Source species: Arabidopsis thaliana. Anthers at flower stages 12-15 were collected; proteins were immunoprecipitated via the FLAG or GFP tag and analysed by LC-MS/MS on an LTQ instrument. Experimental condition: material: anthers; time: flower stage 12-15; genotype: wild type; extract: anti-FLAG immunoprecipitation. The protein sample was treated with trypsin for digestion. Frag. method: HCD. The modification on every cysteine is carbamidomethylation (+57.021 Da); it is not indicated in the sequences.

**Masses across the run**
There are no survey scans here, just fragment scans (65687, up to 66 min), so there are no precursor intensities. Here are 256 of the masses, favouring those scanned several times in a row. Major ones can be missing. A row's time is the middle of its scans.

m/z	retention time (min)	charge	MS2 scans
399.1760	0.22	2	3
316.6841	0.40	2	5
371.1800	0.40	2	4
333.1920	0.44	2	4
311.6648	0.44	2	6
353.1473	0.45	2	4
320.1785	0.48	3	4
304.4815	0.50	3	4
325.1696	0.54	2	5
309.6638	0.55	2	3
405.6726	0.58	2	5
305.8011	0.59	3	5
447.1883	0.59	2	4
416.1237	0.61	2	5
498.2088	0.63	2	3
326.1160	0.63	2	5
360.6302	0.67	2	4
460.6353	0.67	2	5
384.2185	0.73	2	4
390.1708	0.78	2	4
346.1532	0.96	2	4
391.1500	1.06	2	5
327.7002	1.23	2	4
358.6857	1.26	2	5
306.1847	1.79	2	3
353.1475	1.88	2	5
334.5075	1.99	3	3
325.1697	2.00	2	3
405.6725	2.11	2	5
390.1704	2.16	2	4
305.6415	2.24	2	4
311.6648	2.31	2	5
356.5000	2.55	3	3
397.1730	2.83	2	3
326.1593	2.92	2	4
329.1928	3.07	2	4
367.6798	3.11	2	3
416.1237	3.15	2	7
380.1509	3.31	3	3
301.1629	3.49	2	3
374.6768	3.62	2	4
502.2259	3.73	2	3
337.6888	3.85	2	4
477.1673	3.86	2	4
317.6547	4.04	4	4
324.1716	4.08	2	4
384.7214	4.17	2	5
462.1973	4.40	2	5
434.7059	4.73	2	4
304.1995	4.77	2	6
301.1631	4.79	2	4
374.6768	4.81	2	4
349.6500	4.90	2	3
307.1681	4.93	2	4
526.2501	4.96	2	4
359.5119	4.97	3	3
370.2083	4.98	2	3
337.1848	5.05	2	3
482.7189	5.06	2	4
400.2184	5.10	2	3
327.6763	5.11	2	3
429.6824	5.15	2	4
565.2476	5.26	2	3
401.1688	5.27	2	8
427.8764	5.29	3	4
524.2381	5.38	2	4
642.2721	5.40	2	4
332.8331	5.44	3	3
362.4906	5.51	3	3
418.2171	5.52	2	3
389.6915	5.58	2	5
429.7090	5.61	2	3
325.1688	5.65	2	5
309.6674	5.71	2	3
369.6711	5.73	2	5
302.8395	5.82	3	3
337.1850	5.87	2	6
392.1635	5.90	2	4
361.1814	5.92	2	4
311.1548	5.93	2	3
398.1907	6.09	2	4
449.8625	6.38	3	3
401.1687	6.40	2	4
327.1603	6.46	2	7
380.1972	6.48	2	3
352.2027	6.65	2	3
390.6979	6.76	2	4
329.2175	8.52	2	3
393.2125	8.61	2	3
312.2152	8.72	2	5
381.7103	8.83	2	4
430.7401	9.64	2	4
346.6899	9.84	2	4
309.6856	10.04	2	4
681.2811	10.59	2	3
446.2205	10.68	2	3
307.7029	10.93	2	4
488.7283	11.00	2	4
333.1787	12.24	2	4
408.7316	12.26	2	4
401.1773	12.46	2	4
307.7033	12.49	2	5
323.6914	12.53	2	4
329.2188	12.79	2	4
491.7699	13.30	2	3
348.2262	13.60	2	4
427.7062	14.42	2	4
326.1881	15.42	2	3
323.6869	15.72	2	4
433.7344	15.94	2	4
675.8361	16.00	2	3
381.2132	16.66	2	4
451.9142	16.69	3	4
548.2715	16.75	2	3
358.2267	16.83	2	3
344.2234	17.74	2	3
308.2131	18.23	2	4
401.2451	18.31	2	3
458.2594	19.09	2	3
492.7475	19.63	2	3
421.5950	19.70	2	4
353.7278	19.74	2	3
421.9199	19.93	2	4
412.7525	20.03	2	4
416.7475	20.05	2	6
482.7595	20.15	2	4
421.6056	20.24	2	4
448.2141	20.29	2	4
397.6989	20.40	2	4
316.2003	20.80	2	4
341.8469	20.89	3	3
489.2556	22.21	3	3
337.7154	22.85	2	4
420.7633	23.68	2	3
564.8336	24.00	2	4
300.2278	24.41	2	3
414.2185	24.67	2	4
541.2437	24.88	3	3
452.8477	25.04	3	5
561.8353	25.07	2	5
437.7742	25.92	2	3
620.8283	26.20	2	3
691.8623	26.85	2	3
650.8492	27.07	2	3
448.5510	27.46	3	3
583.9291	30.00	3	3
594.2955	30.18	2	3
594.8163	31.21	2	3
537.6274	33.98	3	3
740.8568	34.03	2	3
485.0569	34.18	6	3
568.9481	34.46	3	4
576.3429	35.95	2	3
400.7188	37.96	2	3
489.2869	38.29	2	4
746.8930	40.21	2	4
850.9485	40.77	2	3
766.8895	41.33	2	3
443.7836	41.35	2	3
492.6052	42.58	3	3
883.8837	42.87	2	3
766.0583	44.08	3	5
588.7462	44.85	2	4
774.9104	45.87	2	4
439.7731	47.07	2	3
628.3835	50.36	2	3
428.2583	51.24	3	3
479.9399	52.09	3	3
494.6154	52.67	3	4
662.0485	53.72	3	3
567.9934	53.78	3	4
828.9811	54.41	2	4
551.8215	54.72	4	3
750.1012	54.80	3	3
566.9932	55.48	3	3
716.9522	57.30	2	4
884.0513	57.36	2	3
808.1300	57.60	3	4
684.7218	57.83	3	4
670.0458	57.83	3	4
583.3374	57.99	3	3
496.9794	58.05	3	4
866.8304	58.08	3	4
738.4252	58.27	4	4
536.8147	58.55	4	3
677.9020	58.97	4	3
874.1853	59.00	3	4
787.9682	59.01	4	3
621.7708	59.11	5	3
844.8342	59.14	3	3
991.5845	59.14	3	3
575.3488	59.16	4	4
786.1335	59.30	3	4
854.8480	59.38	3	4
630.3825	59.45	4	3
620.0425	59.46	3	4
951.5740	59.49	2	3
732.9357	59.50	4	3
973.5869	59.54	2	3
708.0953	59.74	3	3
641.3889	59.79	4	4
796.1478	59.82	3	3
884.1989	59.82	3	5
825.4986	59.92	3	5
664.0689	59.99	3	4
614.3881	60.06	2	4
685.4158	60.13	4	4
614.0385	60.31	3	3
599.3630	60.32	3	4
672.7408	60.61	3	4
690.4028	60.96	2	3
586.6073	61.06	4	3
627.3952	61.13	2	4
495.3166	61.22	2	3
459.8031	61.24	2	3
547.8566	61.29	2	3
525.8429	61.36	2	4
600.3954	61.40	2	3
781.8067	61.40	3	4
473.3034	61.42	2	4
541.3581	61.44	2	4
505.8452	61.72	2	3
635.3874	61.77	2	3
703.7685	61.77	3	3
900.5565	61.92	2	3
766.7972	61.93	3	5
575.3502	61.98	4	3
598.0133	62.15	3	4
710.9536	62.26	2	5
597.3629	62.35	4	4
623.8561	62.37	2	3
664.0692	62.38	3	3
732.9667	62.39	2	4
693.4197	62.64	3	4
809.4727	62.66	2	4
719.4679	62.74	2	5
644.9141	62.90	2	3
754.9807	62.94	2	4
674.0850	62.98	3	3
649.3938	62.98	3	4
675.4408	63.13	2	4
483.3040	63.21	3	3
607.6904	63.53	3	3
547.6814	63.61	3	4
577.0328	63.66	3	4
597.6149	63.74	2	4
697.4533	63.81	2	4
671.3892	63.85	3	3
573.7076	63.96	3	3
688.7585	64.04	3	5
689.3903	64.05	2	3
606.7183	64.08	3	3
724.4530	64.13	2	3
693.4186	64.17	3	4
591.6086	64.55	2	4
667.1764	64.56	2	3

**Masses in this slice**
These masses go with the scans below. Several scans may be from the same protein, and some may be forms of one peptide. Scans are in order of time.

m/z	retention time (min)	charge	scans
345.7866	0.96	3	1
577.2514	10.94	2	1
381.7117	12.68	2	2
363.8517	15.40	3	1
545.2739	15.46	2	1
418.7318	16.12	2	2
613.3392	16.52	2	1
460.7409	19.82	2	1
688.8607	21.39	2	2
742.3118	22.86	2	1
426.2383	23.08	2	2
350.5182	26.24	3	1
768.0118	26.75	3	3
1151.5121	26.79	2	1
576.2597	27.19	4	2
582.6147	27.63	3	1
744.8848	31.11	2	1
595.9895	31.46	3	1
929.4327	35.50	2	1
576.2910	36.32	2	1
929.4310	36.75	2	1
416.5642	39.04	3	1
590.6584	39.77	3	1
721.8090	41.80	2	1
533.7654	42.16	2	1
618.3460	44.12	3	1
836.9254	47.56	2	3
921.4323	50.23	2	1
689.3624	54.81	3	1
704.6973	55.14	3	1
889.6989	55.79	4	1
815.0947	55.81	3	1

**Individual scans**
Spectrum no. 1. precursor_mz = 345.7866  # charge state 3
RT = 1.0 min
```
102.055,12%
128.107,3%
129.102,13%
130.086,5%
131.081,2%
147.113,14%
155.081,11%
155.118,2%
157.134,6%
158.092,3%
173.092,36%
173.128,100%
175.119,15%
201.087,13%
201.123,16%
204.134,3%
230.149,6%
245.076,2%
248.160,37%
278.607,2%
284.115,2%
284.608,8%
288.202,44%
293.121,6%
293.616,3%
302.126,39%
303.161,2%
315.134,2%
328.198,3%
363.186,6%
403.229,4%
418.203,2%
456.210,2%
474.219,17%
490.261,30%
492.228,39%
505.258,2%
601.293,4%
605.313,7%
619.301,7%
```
What each peak is: -
Matches: not identified

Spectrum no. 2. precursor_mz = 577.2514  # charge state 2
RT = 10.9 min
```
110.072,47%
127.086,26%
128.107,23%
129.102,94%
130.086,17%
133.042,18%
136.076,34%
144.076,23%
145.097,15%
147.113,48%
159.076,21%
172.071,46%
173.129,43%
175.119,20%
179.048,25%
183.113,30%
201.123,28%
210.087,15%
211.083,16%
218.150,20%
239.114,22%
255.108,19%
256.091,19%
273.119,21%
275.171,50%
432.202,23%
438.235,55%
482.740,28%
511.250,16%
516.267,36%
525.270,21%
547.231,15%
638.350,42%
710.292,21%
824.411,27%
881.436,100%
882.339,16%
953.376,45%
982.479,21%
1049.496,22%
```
What each peak is: immonium C(cam) 133.042; immonium Y 136.076; a2 173.129; y1 175.119; b2-H2O 183.113; b2 201.123; y3 432.202; y4 547.231; y5 710.292; y8 953.376
Matches:
1) VTAGDYDCPR	99%
Source protein: hypothetical protein (AT9943_LOCUS8707, A0A7G2EDV1)
Likely interfering peptide: NGTGGESIYGAK (2+, m/z 577.28): y1 147.113; b2 172.071; y2 218.150; b3 273.119; y3 275.171; y4 438.235; y6 638.350; y8 824.411; y9 881.436; y10 982.479

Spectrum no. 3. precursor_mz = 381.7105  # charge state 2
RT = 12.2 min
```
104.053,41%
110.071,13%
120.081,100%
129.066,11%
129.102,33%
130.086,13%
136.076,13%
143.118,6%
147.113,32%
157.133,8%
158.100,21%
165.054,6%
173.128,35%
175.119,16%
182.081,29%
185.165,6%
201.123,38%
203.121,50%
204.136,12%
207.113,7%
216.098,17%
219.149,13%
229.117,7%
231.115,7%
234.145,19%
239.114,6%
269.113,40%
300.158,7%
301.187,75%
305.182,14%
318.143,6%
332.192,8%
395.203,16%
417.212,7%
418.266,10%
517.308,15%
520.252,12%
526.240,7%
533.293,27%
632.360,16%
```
What each peak is: immonium F 120.081; y1-H2O 129.102; y1-NH3 130.086; y1 147.113; y2 204.136; b2 216.098; y3 301.187
Matches:
1) TNFVPGK	90%
Source protein: Chlorophyll a-b binding protein 2.4, chloroplastic (LHCB2.4, Q9XF87) (or a close relative)

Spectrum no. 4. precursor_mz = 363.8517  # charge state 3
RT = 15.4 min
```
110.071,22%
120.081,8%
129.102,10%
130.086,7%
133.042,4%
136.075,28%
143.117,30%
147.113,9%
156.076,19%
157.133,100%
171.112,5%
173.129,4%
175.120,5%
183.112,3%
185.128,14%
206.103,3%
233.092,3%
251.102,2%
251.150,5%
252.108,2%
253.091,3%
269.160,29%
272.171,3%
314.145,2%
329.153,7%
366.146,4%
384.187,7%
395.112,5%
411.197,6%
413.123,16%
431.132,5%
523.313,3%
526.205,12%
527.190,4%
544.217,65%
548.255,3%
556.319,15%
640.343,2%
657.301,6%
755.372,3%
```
What each peak is: immonium H 110.071; y1 156.076; y4 2+ 206.103; b2 252.108; y3 314.145; y4 411.197; b5-H2O 548.255
Matches:
1) HNNLSLPSAH	70%
Source protein: Probable 6-phosphogluconolactonase 5 (PGL5, Q8LEV7), if the peptide is right

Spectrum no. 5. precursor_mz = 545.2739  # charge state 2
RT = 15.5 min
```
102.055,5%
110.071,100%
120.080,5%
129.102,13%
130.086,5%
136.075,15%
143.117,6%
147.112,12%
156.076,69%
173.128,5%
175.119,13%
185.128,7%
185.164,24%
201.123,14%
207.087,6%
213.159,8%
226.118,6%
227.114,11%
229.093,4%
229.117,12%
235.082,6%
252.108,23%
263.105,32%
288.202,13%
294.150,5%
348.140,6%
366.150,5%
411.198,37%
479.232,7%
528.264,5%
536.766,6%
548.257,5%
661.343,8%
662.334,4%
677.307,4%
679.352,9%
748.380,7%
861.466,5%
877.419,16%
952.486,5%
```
What each peak is: immonium H 110.071; y1 156.076; int(LS-CO) 173.128; int(LS) 201.123; y2 227.114; int(NN) 229.093; b2-NH3 235.082; b2 252.108; b3-H2O 348.140; b3 366.150; y4 411.198; b4 479.232; prec-NH3 2+ 536.766; b5-H2O 548.257; b6-H2O 661.343; b6 679.352; y9 952.486
Matches:
1) HNNLSLPSAH	99%
Source protein: Probable 6-phosphogluconolactonase 5 (PGL5, Q8LEV7)

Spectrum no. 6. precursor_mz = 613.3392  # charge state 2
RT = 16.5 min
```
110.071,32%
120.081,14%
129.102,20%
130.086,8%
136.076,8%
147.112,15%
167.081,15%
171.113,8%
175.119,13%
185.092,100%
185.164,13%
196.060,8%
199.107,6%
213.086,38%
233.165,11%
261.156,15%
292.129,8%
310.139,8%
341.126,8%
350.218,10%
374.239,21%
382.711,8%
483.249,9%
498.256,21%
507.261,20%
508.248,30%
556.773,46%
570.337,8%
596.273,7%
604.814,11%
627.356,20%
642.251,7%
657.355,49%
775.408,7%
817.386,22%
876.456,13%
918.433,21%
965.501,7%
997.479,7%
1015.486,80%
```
What each peak is: immonium H 110.071; y1-H2O 129.102; y1-NH3 130.086; y1 147.112; a2 185.164; b3 350.218; y9-H2O 2+ 498.256; y9 2+ 507.261; y7 775.408; y8 876.456
Matches:
1) VIHTSVWAGQK	90%
Source protein: Pre-mRNA-processing-splicing factor 8A (PRP8A, Q9SSD2)

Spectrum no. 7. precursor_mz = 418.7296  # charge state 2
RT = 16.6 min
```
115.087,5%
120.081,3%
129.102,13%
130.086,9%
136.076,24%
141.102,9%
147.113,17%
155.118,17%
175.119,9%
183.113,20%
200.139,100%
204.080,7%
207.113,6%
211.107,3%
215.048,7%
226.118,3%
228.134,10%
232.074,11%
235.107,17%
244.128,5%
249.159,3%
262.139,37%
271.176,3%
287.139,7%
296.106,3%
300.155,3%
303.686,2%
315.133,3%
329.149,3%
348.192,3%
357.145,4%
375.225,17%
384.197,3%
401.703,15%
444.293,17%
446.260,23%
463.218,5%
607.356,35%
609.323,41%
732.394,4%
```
What each peak is: y1-H2O 129.102; y1-NH3 130.086; immonium Y 136.076; y1 147.113; a2 200.139; int(YA-CO) 207.113; b2-NH3 211.107; b2 228.134; int(YA) 235.107; y2-H2O 244.128; y2 262.139; int(AID) 300.155; int(IYA) 348.192; y3 375.225; y4 446.260; int(YAID) 463.218; y5 609.323
Matches:
1) NIYAIDK	99%
Source protein: Probable 6-phosphogluconolactonase 5 (PGL5, Q8LEV7)

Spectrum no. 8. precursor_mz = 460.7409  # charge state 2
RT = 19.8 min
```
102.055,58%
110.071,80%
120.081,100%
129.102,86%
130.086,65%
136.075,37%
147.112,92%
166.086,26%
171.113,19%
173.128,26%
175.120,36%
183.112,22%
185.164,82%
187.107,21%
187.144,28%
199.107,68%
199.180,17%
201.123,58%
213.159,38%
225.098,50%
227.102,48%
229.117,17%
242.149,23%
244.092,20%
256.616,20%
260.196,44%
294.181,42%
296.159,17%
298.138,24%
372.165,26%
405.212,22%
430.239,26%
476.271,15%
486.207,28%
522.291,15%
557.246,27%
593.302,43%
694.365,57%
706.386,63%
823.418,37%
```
What each peak is: immonium E 102.055; immonium F 120.081; y1-H2O 129.102; y1-NH3 130.086; y1 147.112; a2 199.107; b2 227.102; y2 260.196; b3 298.138; y4 476.271; y7 823.418
Matches:
1) PEAFSELK	99%
Source protein: Chlorophyll a-b binding protein 2.4, chloroplastic (LHCB2.4, Q9XF87) (or a close relative)

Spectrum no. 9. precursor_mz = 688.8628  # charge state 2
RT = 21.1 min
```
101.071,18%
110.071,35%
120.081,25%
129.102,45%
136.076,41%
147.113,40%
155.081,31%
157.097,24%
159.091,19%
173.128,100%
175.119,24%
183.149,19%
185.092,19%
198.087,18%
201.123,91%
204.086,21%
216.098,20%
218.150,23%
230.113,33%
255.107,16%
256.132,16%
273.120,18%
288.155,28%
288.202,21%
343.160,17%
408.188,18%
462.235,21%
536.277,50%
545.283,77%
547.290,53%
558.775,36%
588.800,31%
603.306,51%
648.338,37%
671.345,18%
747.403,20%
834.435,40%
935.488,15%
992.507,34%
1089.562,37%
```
What each peak is: y1-H2O 129.102; y1 147.113; int(PG) 155.081; int(SP-CO) 157.097; a2 173.128; int(SP) 185.092; b2 201.123; y2 218.150; b3 288.155; int(SPGT) 343.160; y11-H2O 2+ 536.277; y11 2+ 545.283; y5 547.290; y12 2+ 588.800; y6 648.338; y7 747.403; y8 834.435; y9 935.488; y10 992.507; y11 1089.562
Matches:
1) SISPGTSVTPTMAK	90%
Source protein: Alpha-galactosidase (Q9LIN8)

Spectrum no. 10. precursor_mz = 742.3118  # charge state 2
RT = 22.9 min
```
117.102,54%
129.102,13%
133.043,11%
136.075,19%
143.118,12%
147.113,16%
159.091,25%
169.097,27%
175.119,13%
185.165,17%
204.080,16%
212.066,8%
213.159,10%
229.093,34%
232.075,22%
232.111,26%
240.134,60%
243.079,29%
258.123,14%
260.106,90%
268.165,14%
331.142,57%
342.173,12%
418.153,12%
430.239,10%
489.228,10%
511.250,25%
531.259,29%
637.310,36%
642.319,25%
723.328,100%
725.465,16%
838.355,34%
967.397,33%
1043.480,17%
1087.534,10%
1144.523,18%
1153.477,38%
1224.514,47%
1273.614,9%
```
What each peak is: y1-H2O 129.102; immonium C(cam) 133.043; immonium Y 136.075; y1 147.113; immonium W 159.091; int(CA-CO) 204.080; int(CA) 232.075; a2 232.111; int(AW) 258.123; b2 260.106; b3 331.142; int(CAW) 418.153; y4 511.250; y6 723.328; y7 838.355; y8 967.397; y9 1153.477; y10 1224.514
Matches:
1) VCAWEDPDSNYK	99%
Source protein: Probable 6-phosphogluconolactonase 5 (PGL5, Q8LEV7)

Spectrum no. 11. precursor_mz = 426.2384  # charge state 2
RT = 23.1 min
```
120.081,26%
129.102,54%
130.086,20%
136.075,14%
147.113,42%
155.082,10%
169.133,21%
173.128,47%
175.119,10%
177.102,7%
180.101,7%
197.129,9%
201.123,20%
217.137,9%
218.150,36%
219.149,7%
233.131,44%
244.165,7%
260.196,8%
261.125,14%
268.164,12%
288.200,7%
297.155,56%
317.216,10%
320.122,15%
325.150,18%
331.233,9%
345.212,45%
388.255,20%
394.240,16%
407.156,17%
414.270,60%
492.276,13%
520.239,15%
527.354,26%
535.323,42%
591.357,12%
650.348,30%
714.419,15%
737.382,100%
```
What each peak is: immonium F 120.081; y1-H2O 129.102; y1-NH3 130.086; y1 147.113; a2 173.128; b2 201.123; y2 218.150; y5 2+ 268.164; int(DFG) 320.122; y3 331.233; y4 388.255; int(SDFG) 407.156; b5 520.239; y5 535.323; y6 650.348; y7 737.382
Matches:
1) ISDFGLAK selected as M+1	90%
2) M[+15.9949]IVFPTK	5%

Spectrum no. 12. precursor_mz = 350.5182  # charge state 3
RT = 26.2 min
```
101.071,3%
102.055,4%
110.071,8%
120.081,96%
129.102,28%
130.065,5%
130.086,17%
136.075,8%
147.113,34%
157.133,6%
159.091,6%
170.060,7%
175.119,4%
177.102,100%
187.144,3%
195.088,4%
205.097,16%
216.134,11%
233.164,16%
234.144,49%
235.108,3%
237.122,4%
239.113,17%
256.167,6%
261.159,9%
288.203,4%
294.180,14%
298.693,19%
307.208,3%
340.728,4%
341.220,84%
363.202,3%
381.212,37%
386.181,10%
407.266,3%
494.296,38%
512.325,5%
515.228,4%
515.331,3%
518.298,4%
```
What each peak is: immonium Q 101.071; immonium E 102.055; immonium H 110.071; immonium F 120.081; y1-H2O 129.102; y1-NH3 130.086; y1 147.113; b2 239.113; y2 294.180; b3 386.181; y3 407.266; b4 515.228; y4-NH3 518.298
Matches:
1) THFEQLFK	99%
Source protein: LIM domain-containing protein PLIM2c (PLIM2C, Q500W4) (or a close relative)

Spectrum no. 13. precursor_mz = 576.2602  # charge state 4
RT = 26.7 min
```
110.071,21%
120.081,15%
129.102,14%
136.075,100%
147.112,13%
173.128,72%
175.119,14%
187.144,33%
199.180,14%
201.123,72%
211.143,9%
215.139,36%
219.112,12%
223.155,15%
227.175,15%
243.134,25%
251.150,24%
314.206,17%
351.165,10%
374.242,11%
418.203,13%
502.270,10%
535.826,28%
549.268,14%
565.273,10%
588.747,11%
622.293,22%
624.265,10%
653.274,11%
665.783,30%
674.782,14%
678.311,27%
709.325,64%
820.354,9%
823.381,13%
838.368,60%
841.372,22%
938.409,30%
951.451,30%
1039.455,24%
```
What each peak is: immonium H 110.071; y1-H2O 129.102; immonium Y 136.075; y1 147.112; a2 223.155; b2 251.150; y4 549.268; b6 565.273; b11 2+ 588.747; b12 2+ 624.265; b13-H2O 2+ 665.783; b13 2+ 674.782; y5 678.311; y6 841.372
Matches:
1) HLAADGNAEHCATLYEECLK	90%
Source protein: Probable 6-phosphogluconolactonase 5 (PGL5, Q8LEV7)
Likely interfering peptide: SLIESGFGADR (2+, m/z 576.29): y1 175.119; b2 201.123; b3 314.206; y4 418.203; y6 622.293; y7 709.325; y8 838.368; y9 951.451

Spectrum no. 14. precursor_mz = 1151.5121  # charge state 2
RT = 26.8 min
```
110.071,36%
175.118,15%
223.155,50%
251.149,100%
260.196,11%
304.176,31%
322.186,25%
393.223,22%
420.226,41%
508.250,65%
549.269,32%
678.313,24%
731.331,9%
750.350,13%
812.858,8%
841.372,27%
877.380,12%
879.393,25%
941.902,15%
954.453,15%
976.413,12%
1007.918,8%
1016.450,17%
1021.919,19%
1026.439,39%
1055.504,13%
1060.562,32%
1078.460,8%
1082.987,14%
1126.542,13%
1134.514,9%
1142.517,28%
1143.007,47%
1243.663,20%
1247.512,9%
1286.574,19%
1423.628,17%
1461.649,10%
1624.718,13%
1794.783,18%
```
The same neutral mass as scan 13, at another charge and at about the same time. Shared peaks include that scan's b2, y4, y5 and y6.
What each peak is: immonium H 110.071; a2 223.155; b2 251.149; y2 260.196; b3-H2O 304.176; b3 322.186; b4 393.223; y3 420.226; b5 508.250; y4 549.269; y5 678.313; b14 2+ 731.331; b8 750.350; b15 2+ 812.858; y6 841.372; b16 2+ 877.380; b9 879.393; b17 2+ 941.902; y7 954.453; b10 1016.450; b18 2+ 1021.919; y18 2+ 1026.439; y8 1055.504; b19 2+ 1078.460; y19 2+ 1082.987; y9 1126.542; prec-NH3 2+ 1143.007; b12 1247.512; y10 1286.574; y11 1423.628; b14 1461.649; b15 1624.718; y15 1794.783
Matches:
1) HLAADGNAEHCATLYEECLK	99%
Source protein: Probable 6-phosphogluconolactonase 5 (PGL5, Q8LEV7)

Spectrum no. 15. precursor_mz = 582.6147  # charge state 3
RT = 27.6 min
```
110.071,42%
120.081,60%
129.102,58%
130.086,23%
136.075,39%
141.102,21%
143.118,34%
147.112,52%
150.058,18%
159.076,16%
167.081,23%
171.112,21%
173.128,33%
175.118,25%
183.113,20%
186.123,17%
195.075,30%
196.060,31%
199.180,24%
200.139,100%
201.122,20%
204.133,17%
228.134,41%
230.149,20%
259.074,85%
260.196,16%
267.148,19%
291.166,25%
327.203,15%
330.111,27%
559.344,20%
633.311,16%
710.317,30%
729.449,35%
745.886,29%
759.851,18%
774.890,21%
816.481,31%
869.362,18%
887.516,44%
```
What each peak is: immonium H 110.071; y1-H2O 129.102; y1-NH3 130.086; y1 147.112; y2-H2O 186.123; a2 200.139; y2 204.133; b2 228.134; y3 291.166; b3 327.203; y13 2+ 710.317; y14 2+ 759.851
Matches:
1) NLVGASCTSHELWSGK	90%
Source protein: Alpha-galactosidase (Q9LIN8)
Likely interfering peptide: EM[+15.9949]ASGLAEVIK (2+, m/z 582.30): y2 260.196; y5 559.344; y7 729.449; y8 816.481; y9 887.516

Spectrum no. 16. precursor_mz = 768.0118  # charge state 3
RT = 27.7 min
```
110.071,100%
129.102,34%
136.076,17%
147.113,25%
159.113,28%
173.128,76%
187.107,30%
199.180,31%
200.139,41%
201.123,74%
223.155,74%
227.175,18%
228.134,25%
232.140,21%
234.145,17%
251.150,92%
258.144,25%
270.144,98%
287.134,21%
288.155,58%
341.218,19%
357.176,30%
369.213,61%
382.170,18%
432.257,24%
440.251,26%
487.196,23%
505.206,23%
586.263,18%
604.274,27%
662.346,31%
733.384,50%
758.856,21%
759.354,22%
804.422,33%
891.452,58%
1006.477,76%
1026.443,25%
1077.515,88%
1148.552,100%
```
What each peak is: immonium H 110.071; y1-H2O 129.102; immonium Y 136.076; y1 147.113; a2 223.155; b2 251.150; y18 2+ 1026.443
Matches:
1) HLAADGNAEHCATLYEECLK	55%
2) MSTSFTMIGGEGPNSYRDHSK	10%
Source protein: Probable 6-phosphogluconolactonase 5 (PGL5, Q8LEV7), if the peptide is right

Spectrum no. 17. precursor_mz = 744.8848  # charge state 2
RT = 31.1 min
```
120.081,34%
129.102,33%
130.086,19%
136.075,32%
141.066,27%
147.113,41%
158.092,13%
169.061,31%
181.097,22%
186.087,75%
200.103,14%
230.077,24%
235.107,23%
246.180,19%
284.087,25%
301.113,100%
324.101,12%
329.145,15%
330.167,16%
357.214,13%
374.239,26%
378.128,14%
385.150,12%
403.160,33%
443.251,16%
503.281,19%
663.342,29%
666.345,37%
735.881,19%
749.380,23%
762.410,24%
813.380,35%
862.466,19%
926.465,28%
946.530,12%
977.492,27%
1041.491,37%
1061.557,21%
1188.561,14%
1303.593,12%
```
What each peak is: y1-NH3 158.092; b2 200.103; b3 329.145; y7 663.342; prec-H2O 2+ 735.881; y8 762.410; y10 946.530; y11 1061.557
Matches:
1) QAEVDALVSSGGSIR	90%
Source protein: Retinal-binding protein (TOPTELOMERE.1, F4K7W6)
Likely interfering peptide: ANDFDLM[+15.9949]YEQVK (2+, m/z 744.84): y1 147.113; b2 186.087; y2 246.180; b3 301.113; y3 374.239; y4 503.281; y5 666.345; y6 813.380; y7 926.465; y8 1041.491; y9 1188.561; y10 1303.593

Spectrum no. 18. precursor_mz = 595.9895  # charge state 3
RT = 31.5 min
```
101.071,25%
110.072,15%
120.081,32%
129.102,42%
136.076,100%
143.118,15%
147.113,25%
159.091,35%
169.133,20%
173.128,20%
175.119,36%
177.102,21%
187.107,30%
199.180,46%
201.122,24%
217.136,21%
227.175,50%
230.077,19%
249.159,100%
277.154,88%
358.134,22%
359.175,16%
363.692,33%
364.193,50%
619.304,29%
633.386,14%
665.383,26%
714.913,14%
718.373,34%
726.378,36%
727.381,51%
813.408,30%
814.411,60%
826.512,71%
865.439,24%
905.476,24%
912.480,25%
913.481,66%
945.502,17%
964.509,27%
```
What each peak is: immonium Q 101.071; y1 175.119; b2 230.077; b3 358.134; y12-CH4SO 2+ 633.386; y12 2+ 665.383; y13 2+ 714.913; y8 826.512
Matches:
1) NDQVDLM[+15.9949]KPGATVILR	90%
Source protein: Uncharacterized protein At4g28440 (At4g28440, O49453)

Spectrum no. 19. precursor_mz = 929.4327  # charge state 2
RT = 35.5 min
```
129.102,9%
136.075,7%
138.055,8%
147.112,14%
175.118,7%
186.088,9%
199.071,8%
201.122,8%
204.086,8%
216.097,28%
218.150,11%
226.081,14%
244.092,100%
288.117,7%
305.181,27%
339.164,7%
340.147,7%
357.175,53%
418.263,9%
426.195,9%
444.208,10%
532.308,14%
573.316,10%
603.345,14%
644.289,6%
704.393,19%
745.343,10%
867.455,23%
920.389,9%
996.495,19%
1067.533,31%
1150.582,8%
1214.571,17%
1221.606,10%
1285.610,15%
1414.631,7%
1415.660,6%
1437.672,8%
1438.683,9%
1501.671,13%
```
What each peak is: y1-H2O 129.102; immonium Y 136.075; y1 147.112; int(AN) 186.088; y2-NH3 201.122; a2 216.097; y2 218.150; b2-H2O 226.081; b2 244.092; int(SEA) 288.117; y3 305.181; b3-H2O 339.164; b3-NH3 340.147; b3 357.175; y4 418.263; b4-H2O 426.195; b4 444.208; y5 532.308; y6 603.345; b6 644.289; y7 704.393; y8 867.455; y9 996.495; y10 1067.533; y11 1214.571; y12-CH4SO 1221.606; y12 1285.610; y14-CH4SO 1437.672; y14-CH4SO M+1 1438.683; y14 1501.671
Matches:
1) NELSEAM[+15.9949]AEYTANLSAK	99%
Source protein: Probable 6-phosphogluconolactonase 5 (PGL5, Q8LEV7)

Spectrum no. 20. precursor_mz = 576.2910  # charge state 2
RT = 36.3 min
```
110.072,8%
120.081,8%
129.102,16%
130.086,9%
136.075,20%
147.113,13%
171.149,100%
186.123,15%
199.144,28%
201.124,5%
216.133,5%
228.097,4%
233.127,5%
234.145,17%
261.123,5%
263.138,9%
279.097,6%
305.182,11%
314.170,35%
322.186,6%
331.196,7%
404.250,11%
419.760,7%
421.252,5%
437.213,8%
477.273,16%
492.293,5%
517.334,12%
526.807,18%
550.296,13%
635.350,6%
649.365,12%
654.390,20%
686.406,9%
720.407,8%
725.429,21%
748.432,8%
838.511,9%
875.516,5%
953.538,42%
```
What each peak is: immonium F 120.081; y1-H2O 129.102; y1-NH3 130.086; y1 147.113; y2-H2O 216.133; y2 234.145; y6 686.406
Matches:
1) GCTFPEILSK	75%
Source protein: Chlorophyll a-b binding protein 2.4, chloroplastic (LHCB2.4, Q9XF87) (or a close relative), if the peptide is right

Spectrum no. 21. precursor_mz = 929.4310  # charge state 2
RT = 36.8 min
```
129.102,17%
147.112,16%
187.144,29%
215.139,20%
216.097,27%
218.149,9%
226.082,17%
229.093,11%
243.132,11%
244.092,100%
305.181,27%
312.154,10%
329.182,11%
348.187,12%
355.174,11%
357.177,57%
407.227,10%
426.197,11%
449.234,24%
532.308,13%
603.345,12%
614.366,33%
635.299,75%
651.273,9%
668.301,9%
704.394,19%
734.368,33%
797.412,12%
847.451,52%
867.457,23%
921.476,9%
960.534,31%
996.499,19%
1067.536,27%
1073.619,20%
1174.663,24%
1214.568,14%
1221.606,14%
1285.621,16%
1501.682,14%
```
The same precursor as scan 19. The peaks in common include scan 19's y5, y6, y7, y8, y9, y10, y11 and y14.
What each peak is: y1-H2O 129.102; y1 147.112; a2 216.097; y2 218.149; b2-H2O 226.082; int(EL) 243.132; b2 244.092; y3 305.181; a3 329.182; b3 357.177; b4-H2O 426.197; y5 532.308; y6 603.345; y7 704.394; y8 867.457; y9 996.499; y10 1067.536; y11 1214.568; y12-CH4SO 1221.606; y14 1501.682
Matches:
1) NELSEAM[+15.9949]AEYTANLSAK	99%
Source protein: Probable 6-phosphogluconolactonase 5 (PGL5, Q8LEV7)
Likely interfering peptide: TLNNNQTLILVGETGSGK (2+, m/z 929.99): b2 215.139; y4 348.187; y5 449.234; y7 635.299; y8 734.368; y9 847.451; y10 960.534; y11 1073.619; y12 1174.663

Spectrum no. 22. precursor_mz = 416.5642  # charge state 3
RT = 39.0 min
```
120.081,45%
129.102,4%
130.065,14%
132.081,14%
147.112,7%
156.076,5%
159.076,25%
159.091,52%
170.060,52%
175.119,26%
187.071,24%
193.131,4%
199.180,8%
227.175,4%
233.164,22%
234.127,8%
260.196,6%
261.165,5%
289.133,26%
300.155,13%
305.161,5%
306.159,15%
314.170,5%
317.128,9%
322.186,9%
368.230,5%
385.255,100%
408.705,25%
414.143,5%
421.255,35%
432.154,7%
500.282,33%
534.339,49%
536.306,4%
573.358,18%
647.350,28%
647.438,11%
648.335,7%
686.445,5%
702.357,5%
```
What each peak is: immonium F 120.081; y1-H2O 129.102; y1 147.112; b5 2+ 300.155; y4 536.306
Matches:
1) VHFSQLFLEK	60%
Source protein: LIM domain-containing protein PLIM2c (PLIM2C, Q500W4), if the peptide is right

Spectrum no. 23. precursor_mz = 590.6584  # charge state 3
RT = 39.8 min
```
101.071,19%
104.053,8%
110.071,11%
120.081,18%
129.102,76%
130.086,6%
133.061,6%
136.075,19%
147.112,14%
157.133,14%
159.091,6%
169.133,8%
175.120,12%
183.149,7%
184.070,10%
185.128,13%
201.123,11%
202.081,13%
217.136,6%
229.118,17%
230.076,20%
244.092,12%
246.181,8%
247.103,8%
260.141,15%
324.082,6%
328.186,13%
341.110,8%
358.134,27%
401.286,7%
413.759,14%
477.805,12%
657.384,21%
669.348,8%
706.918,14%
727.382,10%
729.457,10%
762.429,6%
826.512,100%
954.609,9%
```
Compared with scan 18, the neutral mass is about 15.99 Da lighter. Shared peaks include scan 18's b2, b3, y1 and y8. Moved by the same mass, divided by the ion's charge: scan 18's y12 2+ to 657.384, y13 2+ to 706.918.
What each peak is: immonium Q 101.071; immonium M 104.053; y1 175.120; int(TV) 201.123; a2 202.081; int(DL) 229.118; b2 230.076; int(DQ) 244.092; int(MK) 260.141; int(VDL) 328.186; b3-NH3 341.110; b3 358.134; y3 401.286; y8 2+ 413.759; y9 2+ 477.805; y12 2+ 657.384; y13 2+ 706.918; y7 729.457; y14-NH3 2+ 762.429; y8 826.512; y9 954.609
Matches:
1) NDQVDLMKPGATVILR	99%
Source protein: Uncharacterized protein At4g28440 (At4g28440, O49453)

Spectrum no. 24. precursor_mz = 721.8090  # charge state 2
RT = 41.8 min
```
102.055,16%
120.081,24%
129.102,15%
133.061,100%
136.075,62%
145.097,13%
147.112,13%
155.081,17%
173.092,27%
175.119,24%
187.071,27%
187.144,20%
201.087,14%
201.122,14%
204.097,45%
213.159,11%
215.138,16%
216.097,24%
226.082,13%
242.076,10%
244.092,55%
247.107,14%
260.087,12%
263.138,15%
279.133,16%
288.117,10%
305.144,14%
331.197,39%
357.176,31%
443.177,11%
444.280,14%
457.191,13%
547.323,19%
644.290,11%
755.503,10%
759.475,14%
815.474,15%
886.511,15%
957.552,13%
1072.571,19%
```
Against scan 19, the neutral mass is about 415.25 Da lighter. Recurring here: that scan's b2, b3 and b6.
What each peak is: immonium E 102.055; y1 133.061; immonium Y 136.075; int(TA-CO) 145.097; int(TA-H2O) 155.081; int(TA) 173.092; y2-NH3 187.071; int(EA) 201.087; int(LS) 201.122; y2 204.097; a2 216.097; b2-H2O 226.082; b2 244.092; y3-NH3 288.117; y3 305.144; b3 357.176; b6 644.290
Matches:
1) NELSEAMAEYTAN	99%
Source protein: Probable 6-phosphogluconolactonase 5 (PGL5, Q8LEV7)

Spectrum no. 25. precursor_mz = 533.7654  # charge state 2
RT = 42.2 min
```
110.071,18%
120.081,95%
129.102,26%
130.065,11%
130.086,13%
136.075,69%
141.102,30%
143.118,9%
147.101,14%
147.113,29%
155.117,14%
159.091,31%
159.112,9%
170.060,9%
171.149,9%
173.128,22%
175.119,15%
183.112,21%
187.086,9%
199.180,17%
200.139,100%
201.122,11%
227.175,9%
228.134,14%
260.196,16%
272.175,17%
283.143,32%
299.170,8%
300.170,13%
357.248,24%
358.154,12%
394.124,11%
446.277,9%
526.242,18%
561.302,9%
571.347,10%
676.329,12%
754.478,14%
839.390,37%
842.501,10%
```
What each peak is: y1-H2O 129.102; y1-NH3 130.086; immonium Y 136.075; y1 147.113; immonium W 159.091; a2 200.139; b2 228.134; y2 260.196; int(YDD) 394.124; y3 446.277; y4 561.302; y5 676.329; y6 839.390
Matches:
1) NIYDDWLK	99%
Source protein: Pre-mRNA-processing-splicing factor 8A (PRP8A, Q9SSD2)

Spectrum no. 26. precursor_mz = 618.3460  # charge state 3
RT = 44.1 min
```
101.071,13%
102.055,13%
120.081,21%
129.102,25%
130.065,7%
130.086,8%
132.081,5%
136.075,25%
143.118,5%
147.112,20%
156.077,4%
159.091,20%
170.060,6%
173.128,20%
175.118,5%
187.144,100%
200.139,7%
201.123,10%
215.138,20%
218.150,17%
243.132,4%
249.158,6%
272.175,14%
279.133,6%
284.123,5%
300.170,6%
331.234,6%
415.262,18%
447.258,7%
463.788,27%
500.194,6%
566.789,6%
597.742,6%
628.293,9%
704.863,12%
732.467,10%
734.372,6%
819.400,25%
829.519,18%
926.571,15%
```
What each peak is: immonium E 102.055; y1-H2O 129.102; y1-NH3 130.086; immonium Y 136.075; y1 147.112; immonium W 159.091; a2 272.175; int(PAD) 284.123; b2 300.170; y7 2+ 415.262; y8 2+ 463.788; y13-NH3 2+ 704.863; y6 732.467; y7 829.519; y8 926.571
Matches:
1) WIKPADSEPPPLLVYK	90%
Source protein: Pre-mRNA-processing-splicing factor 8A (PRP8A, Q9SSD2) (or a close relative)

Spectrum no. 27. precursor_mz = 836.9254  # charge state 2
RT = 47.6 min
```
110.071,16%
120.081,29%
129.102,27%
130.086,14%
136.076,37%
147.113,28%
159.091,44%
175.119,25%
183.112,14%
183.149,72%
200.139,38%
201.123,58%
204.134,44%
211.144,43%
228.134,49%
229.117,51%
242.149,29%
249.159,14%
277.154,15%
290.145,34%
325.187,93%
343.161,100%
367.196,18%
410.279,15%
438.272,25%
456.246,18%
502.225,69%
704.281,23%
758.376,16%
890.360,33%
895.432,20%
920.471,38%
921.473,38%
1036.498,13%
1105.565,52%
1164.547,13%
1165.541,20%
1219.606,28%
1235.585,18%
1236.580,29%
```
What each peak is: immonium F 120.081; y1-H2O 129.102; y1-NH3 130.086; y1 147.113; a2 183.149; b2 211.144; b3 325.187; a4 410.279; b4 438.272; y8 920.471; y8 M+1 921.473; y10 1164.547; y11 1235.585
Matches:
1) PLNLAEDPEAFSELK	90%
Source protein: Chlorophyll a-b binding protein 2.4, chloroplastic (LHCB2.4, Q9XF87) (or a close relative)

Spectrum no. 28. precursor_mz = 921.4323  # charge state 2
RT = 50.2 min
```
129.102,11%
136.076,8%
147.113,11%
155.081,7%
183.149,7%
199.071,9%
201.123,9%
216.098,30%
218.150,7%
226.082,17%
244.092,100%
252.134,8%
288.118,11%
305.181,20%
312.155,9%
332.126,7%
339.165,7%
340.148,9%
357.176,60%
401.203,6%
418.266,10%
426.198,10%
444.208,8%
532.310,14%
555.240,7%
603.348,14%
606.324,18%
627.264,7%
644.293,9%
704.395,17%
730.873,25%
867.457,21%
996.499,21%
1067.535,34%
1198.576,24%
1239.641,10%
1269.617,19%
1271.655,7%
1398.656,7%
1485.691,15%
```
Compared with scan 21, this peptide measures about 16.00 Da lighter. Shared peaks include scan 21's y2, y3, y5, y6, y7, y8, y9 and y10. Moved by the same mass: that scan's y11 to 1198.576, y14 to 1485.691.
What each peak is: y1-H2O 129.102; immonium Y 136.076; y1 147.113; y2-NH3 201.123; a2 216.098; y2 218.150; b2-H2O 226.082; b2 244.092; int(SEA) 288.118; y3 305.181; int(EAM) 332.126; b3-H2O 339.165; b3-NH3 340.148; b3 357.176; int(LSEA) 401.203; y4 418.266; b4-H2O 426.198; b4 444.208; y5 532.310; b5-H2O 555.240; y6 603.348; b6-NH3 627.264; b6 644.293; y7 704.395; y8 867.457; y9 996.499; y10 1067.535; y11 1198.576; y12 1269.617; y13 1398.656; y14 1485.691
Matches:
1) NELSEAMAEYTANLSAK	99%
Source protein: Probable 6-phosphogluconolactonase 5 (PGL5, Q8LEV7)

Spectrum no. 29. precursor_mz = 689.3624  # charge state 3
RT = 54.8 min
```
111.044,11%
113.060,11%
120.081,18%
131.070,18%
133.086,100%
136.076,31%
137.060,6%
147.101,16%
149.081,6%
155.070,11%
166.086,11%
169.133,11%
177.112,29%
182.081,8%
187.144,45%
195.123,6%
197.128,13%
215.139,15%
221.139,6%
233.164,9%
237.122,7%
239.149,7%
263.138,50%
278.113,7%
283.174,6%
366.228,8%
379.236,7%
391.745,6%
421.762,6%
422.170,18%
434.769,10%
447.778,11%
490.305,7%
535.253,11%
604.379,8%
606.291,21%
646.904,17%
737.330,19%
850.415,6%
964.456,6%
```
What each peak is: immonium Y 136.076; a2 187.144; b2-H2O 197.128; b2 215.139; y3 422.170; y4 535.253; y5 606.291; y6 737.330; y7 850.415; y8 964.456
Matches:
1) TLPVINSTLYNLMAICDK	90%
Source protein: Probable 6-phosphogluconolactonase 5 (PGL5, Q8LEV7)

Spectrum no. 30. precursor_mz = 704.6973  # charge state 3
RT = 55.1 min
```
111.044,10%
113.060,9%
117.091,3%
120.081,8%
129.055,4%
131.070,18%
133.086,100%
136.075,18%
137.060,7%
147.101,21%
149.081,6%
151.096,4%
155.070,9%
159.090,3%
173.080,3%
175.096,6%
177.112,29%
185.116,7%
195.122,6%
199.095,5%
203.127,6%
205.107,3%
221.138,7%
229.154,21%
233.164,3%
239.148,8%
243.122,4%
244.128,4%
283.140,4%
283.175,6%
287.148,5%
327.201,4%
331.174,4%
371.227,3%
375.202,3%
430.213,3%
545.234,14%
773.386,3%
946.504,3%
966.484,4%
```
What each peak is: immonium F 120.081; immonium Y 136.075; y2 229.154; y8 773.386; b11 966.484
Matches:
1) IGGGPLGEGLDPLYPGGAFDPL	60%
Source protein: Chlorophyll a-b binding protein 2.4, chloroplastic (LHCB2.4, Q9XF87) (or a close relative), if the peptide is right

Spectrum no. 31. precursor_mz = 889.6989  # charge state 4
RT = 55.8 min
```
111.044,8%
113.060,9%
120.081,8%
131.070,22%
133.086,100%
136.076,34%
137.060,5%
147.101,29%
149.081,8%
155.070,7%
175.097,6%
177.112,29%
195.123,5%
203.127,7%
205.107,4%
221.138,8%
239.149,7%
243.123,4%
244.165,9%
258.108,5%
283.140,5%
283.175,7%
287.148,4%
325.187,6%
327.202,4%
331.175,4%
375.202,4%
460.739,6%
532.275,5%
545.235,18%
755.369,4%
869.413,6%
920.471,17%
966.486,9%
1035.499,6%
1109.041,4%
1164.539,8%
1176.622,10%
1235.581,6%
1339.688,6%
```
Compared with scan 27, the neutral mass is about 1882.93 Da heavier. The peaks in common include scan 27's y8, y10 and y11.
What each peak is: immonium F 120.081; immonium Y 136.076; y3 2+ 195.123; int(PGGA) 283.140; int(PLN) 325.187; y8 2+ 460.739; int(PGGAFD) 545.235; y8 920.471; b11 966.486; y9 1035.499; y21 2+ 1109.041; y10 1164.539; b13 1176.622; y11 1235.581; b14 1339.688
Matches:
1) IGGGPLGEGLDPLYPGGAFDPLNLAEDPEAFSELK	60%
Source protein: Chlorophyll a-b binding protein 2.4, chloroplastic (LHCB2.4, Q9XF87) (or a close relative), if the peptide is right

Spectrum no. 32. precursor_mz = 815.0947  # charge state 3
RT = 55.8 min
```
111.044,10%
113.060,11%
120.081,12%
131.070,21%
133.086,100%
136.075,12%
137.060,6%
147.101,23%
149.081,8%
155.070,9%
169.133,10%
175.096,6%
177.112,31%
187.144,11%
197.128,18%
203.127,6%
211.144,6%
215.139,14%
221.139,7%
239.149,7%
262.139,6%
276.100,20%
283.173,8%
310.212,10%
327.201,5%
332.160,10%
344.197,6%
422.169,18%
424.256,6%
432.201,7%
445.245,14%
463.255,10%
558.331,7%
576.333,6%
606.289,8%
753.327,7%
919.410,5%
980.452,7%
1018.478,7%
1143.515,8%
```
What each peak is: immonium F 120.081; immonium Y 136.075; a2 187.144; b2-H2O 197.128; b2 215.139; y2 262.139; int(LPV) 310.212; int(VIN) 327.201; b3-H2O 344.197; y3 422.169; int(PVIN) 424.256; b4-H2O 445.245; b4 463.255; b5-H2O 558.331; b5 576.333; y5 606.289; y6 753.327; y8 980.452; y9 1143.515
Matches:
1) ITFTLPVINSTLYNLM[+15.9949]AICDK	90%
Source protein: Probable 6-phosphogluconolactonase 5 (PGL5, Q8LEV7)

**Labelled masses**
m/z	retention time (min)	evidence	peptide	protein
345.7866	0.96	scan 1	unassigned	-
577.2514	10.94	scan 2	VTAGDYDCPR	hypothetical protein (A0A7G2EDV1)
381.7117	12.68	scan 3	TNFVPGK	LHCB2.4 (or a close relative)
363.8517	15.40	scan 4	HNNLSLPSAH (uncertain)	PGL5, if the peptide is right
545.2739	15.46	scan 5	HNNLSLPSAH	PGL5
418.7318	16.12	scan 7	NIYAIDK	PGL5
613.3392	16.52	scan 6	VIHTSVWAGQK	PRP8A
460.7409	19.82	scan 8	PEAFSELK	LHCB2.4 (or a close relative)
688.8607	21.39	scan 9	SISPGTSVTPTMAK	Alpha-galactosidase (Q9LIN8)
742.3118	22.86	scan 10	VCAWEDPDSNYK	PGL5
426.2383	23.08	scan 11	ISDFGLAK selected as M+1	-
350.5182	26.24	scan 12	THFEQLFK	PLIM2C (or a close relative)
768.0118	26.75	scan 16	HLAADGNAEHCATLYEECLK (uncertain)	PGL5, if the peptide is right
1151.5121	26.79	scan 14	HLAADGNAEHCATLYEECLK	PGL5
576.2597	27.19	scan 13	HLAADGNAEHCATLYEECLK	PGL5
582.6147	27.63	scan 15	NLVGASCTSHELWSGK	Alpha-galactosidase (Q9LIN8)
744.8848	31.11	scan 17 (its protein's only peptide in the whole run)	QAEVDALVSSGGSIR	TOPTELOMERE.1 (rests on one peptide)
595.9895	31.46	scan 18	NDQVDLM[+15.9949]KPGATVILR	At4g28440
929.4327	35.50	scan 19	NELSEAM[+15.9949]AEYTANLSAK	PGL5
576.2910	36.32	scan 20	GCTFPEILSK (uncertain)	LHCB2.4 (or a close relative), if the peptide is right
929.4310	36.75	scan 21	NELSEAM[+15.9949]AEYTANLSAK	PGL5
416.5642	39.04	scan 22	VHFSQLFLEK (uncertain)	PLIM2C, if the peptide is right
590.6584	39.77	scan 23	NDQVDLMKPGATVILR	At4g28440
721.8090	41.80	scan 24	NELSEAMAEYTAN	PGL5
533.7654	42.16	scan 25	NIYDDWLK	PRP8A
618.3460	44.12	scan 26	WIKPADSEPPPLLVYK	PRP8A (or a close relative)
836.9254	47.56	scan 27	PLNLAEDPEAFSELK	LHCB2.4 (or a close relative)
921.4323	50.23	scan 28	NELSEAMAEYTANLSAK	PGL5
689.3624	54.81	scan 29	TLPVINSTLYNLMAICDK	PGL5
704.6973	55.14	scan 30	IGGGPLGEGLDPLYPGGAFDPL (uncertain)	LHCB2.4 (or a close relative), if the peptide is right
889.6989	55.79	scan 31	IGGGPLGEGLDPLYPGGAFDPLNLAEDPEAFSELK (uncertain)	LHCB2.4 (or a close relative), if the peptide is right
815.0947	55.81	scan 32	ITFTLPVINSTLYNLM[+15.9949]AICDK	PGL5

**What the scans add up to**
- Scans 3, 8 and 27: 3 peptides of Chlorophyll a-b binding protein 2.4, chloroplastic (LHCB2.4, Q9XF87). These scans cover residues 197-211 and 260-266 of its 266 residues. Each could also come from a close relative. Scans 20, 30 and 31 may belong here too.
- Scans 5, 7, 10, 13, 14, 19, 21, 24, 28, 29 and 32: 8 peptides of Probable 6-phosphogluconolactonase 5 (PGL5, Q8LEV7). These scans cover residues 13-29, 76-87, 103-129, 192-212 and 224-233 of its 252 residues. Scans 4 and 16 may belong here too.
- Scans 6, 25 and 26: 3 peptides of Pre-mRNA-processing-splicing factor 8A (PRP8A, Q9SSD2). These scans cover residues 962-977, 1845-1855 and 1942-1949 of its 2359 residues. 1 of the peptides could also come from a close relative.
- Scans 9 and 15: 2 peptides of Alpha-galactosidase (Q9LIN8). These scans cover residues 255-268 and 633-648 of its 676 residues.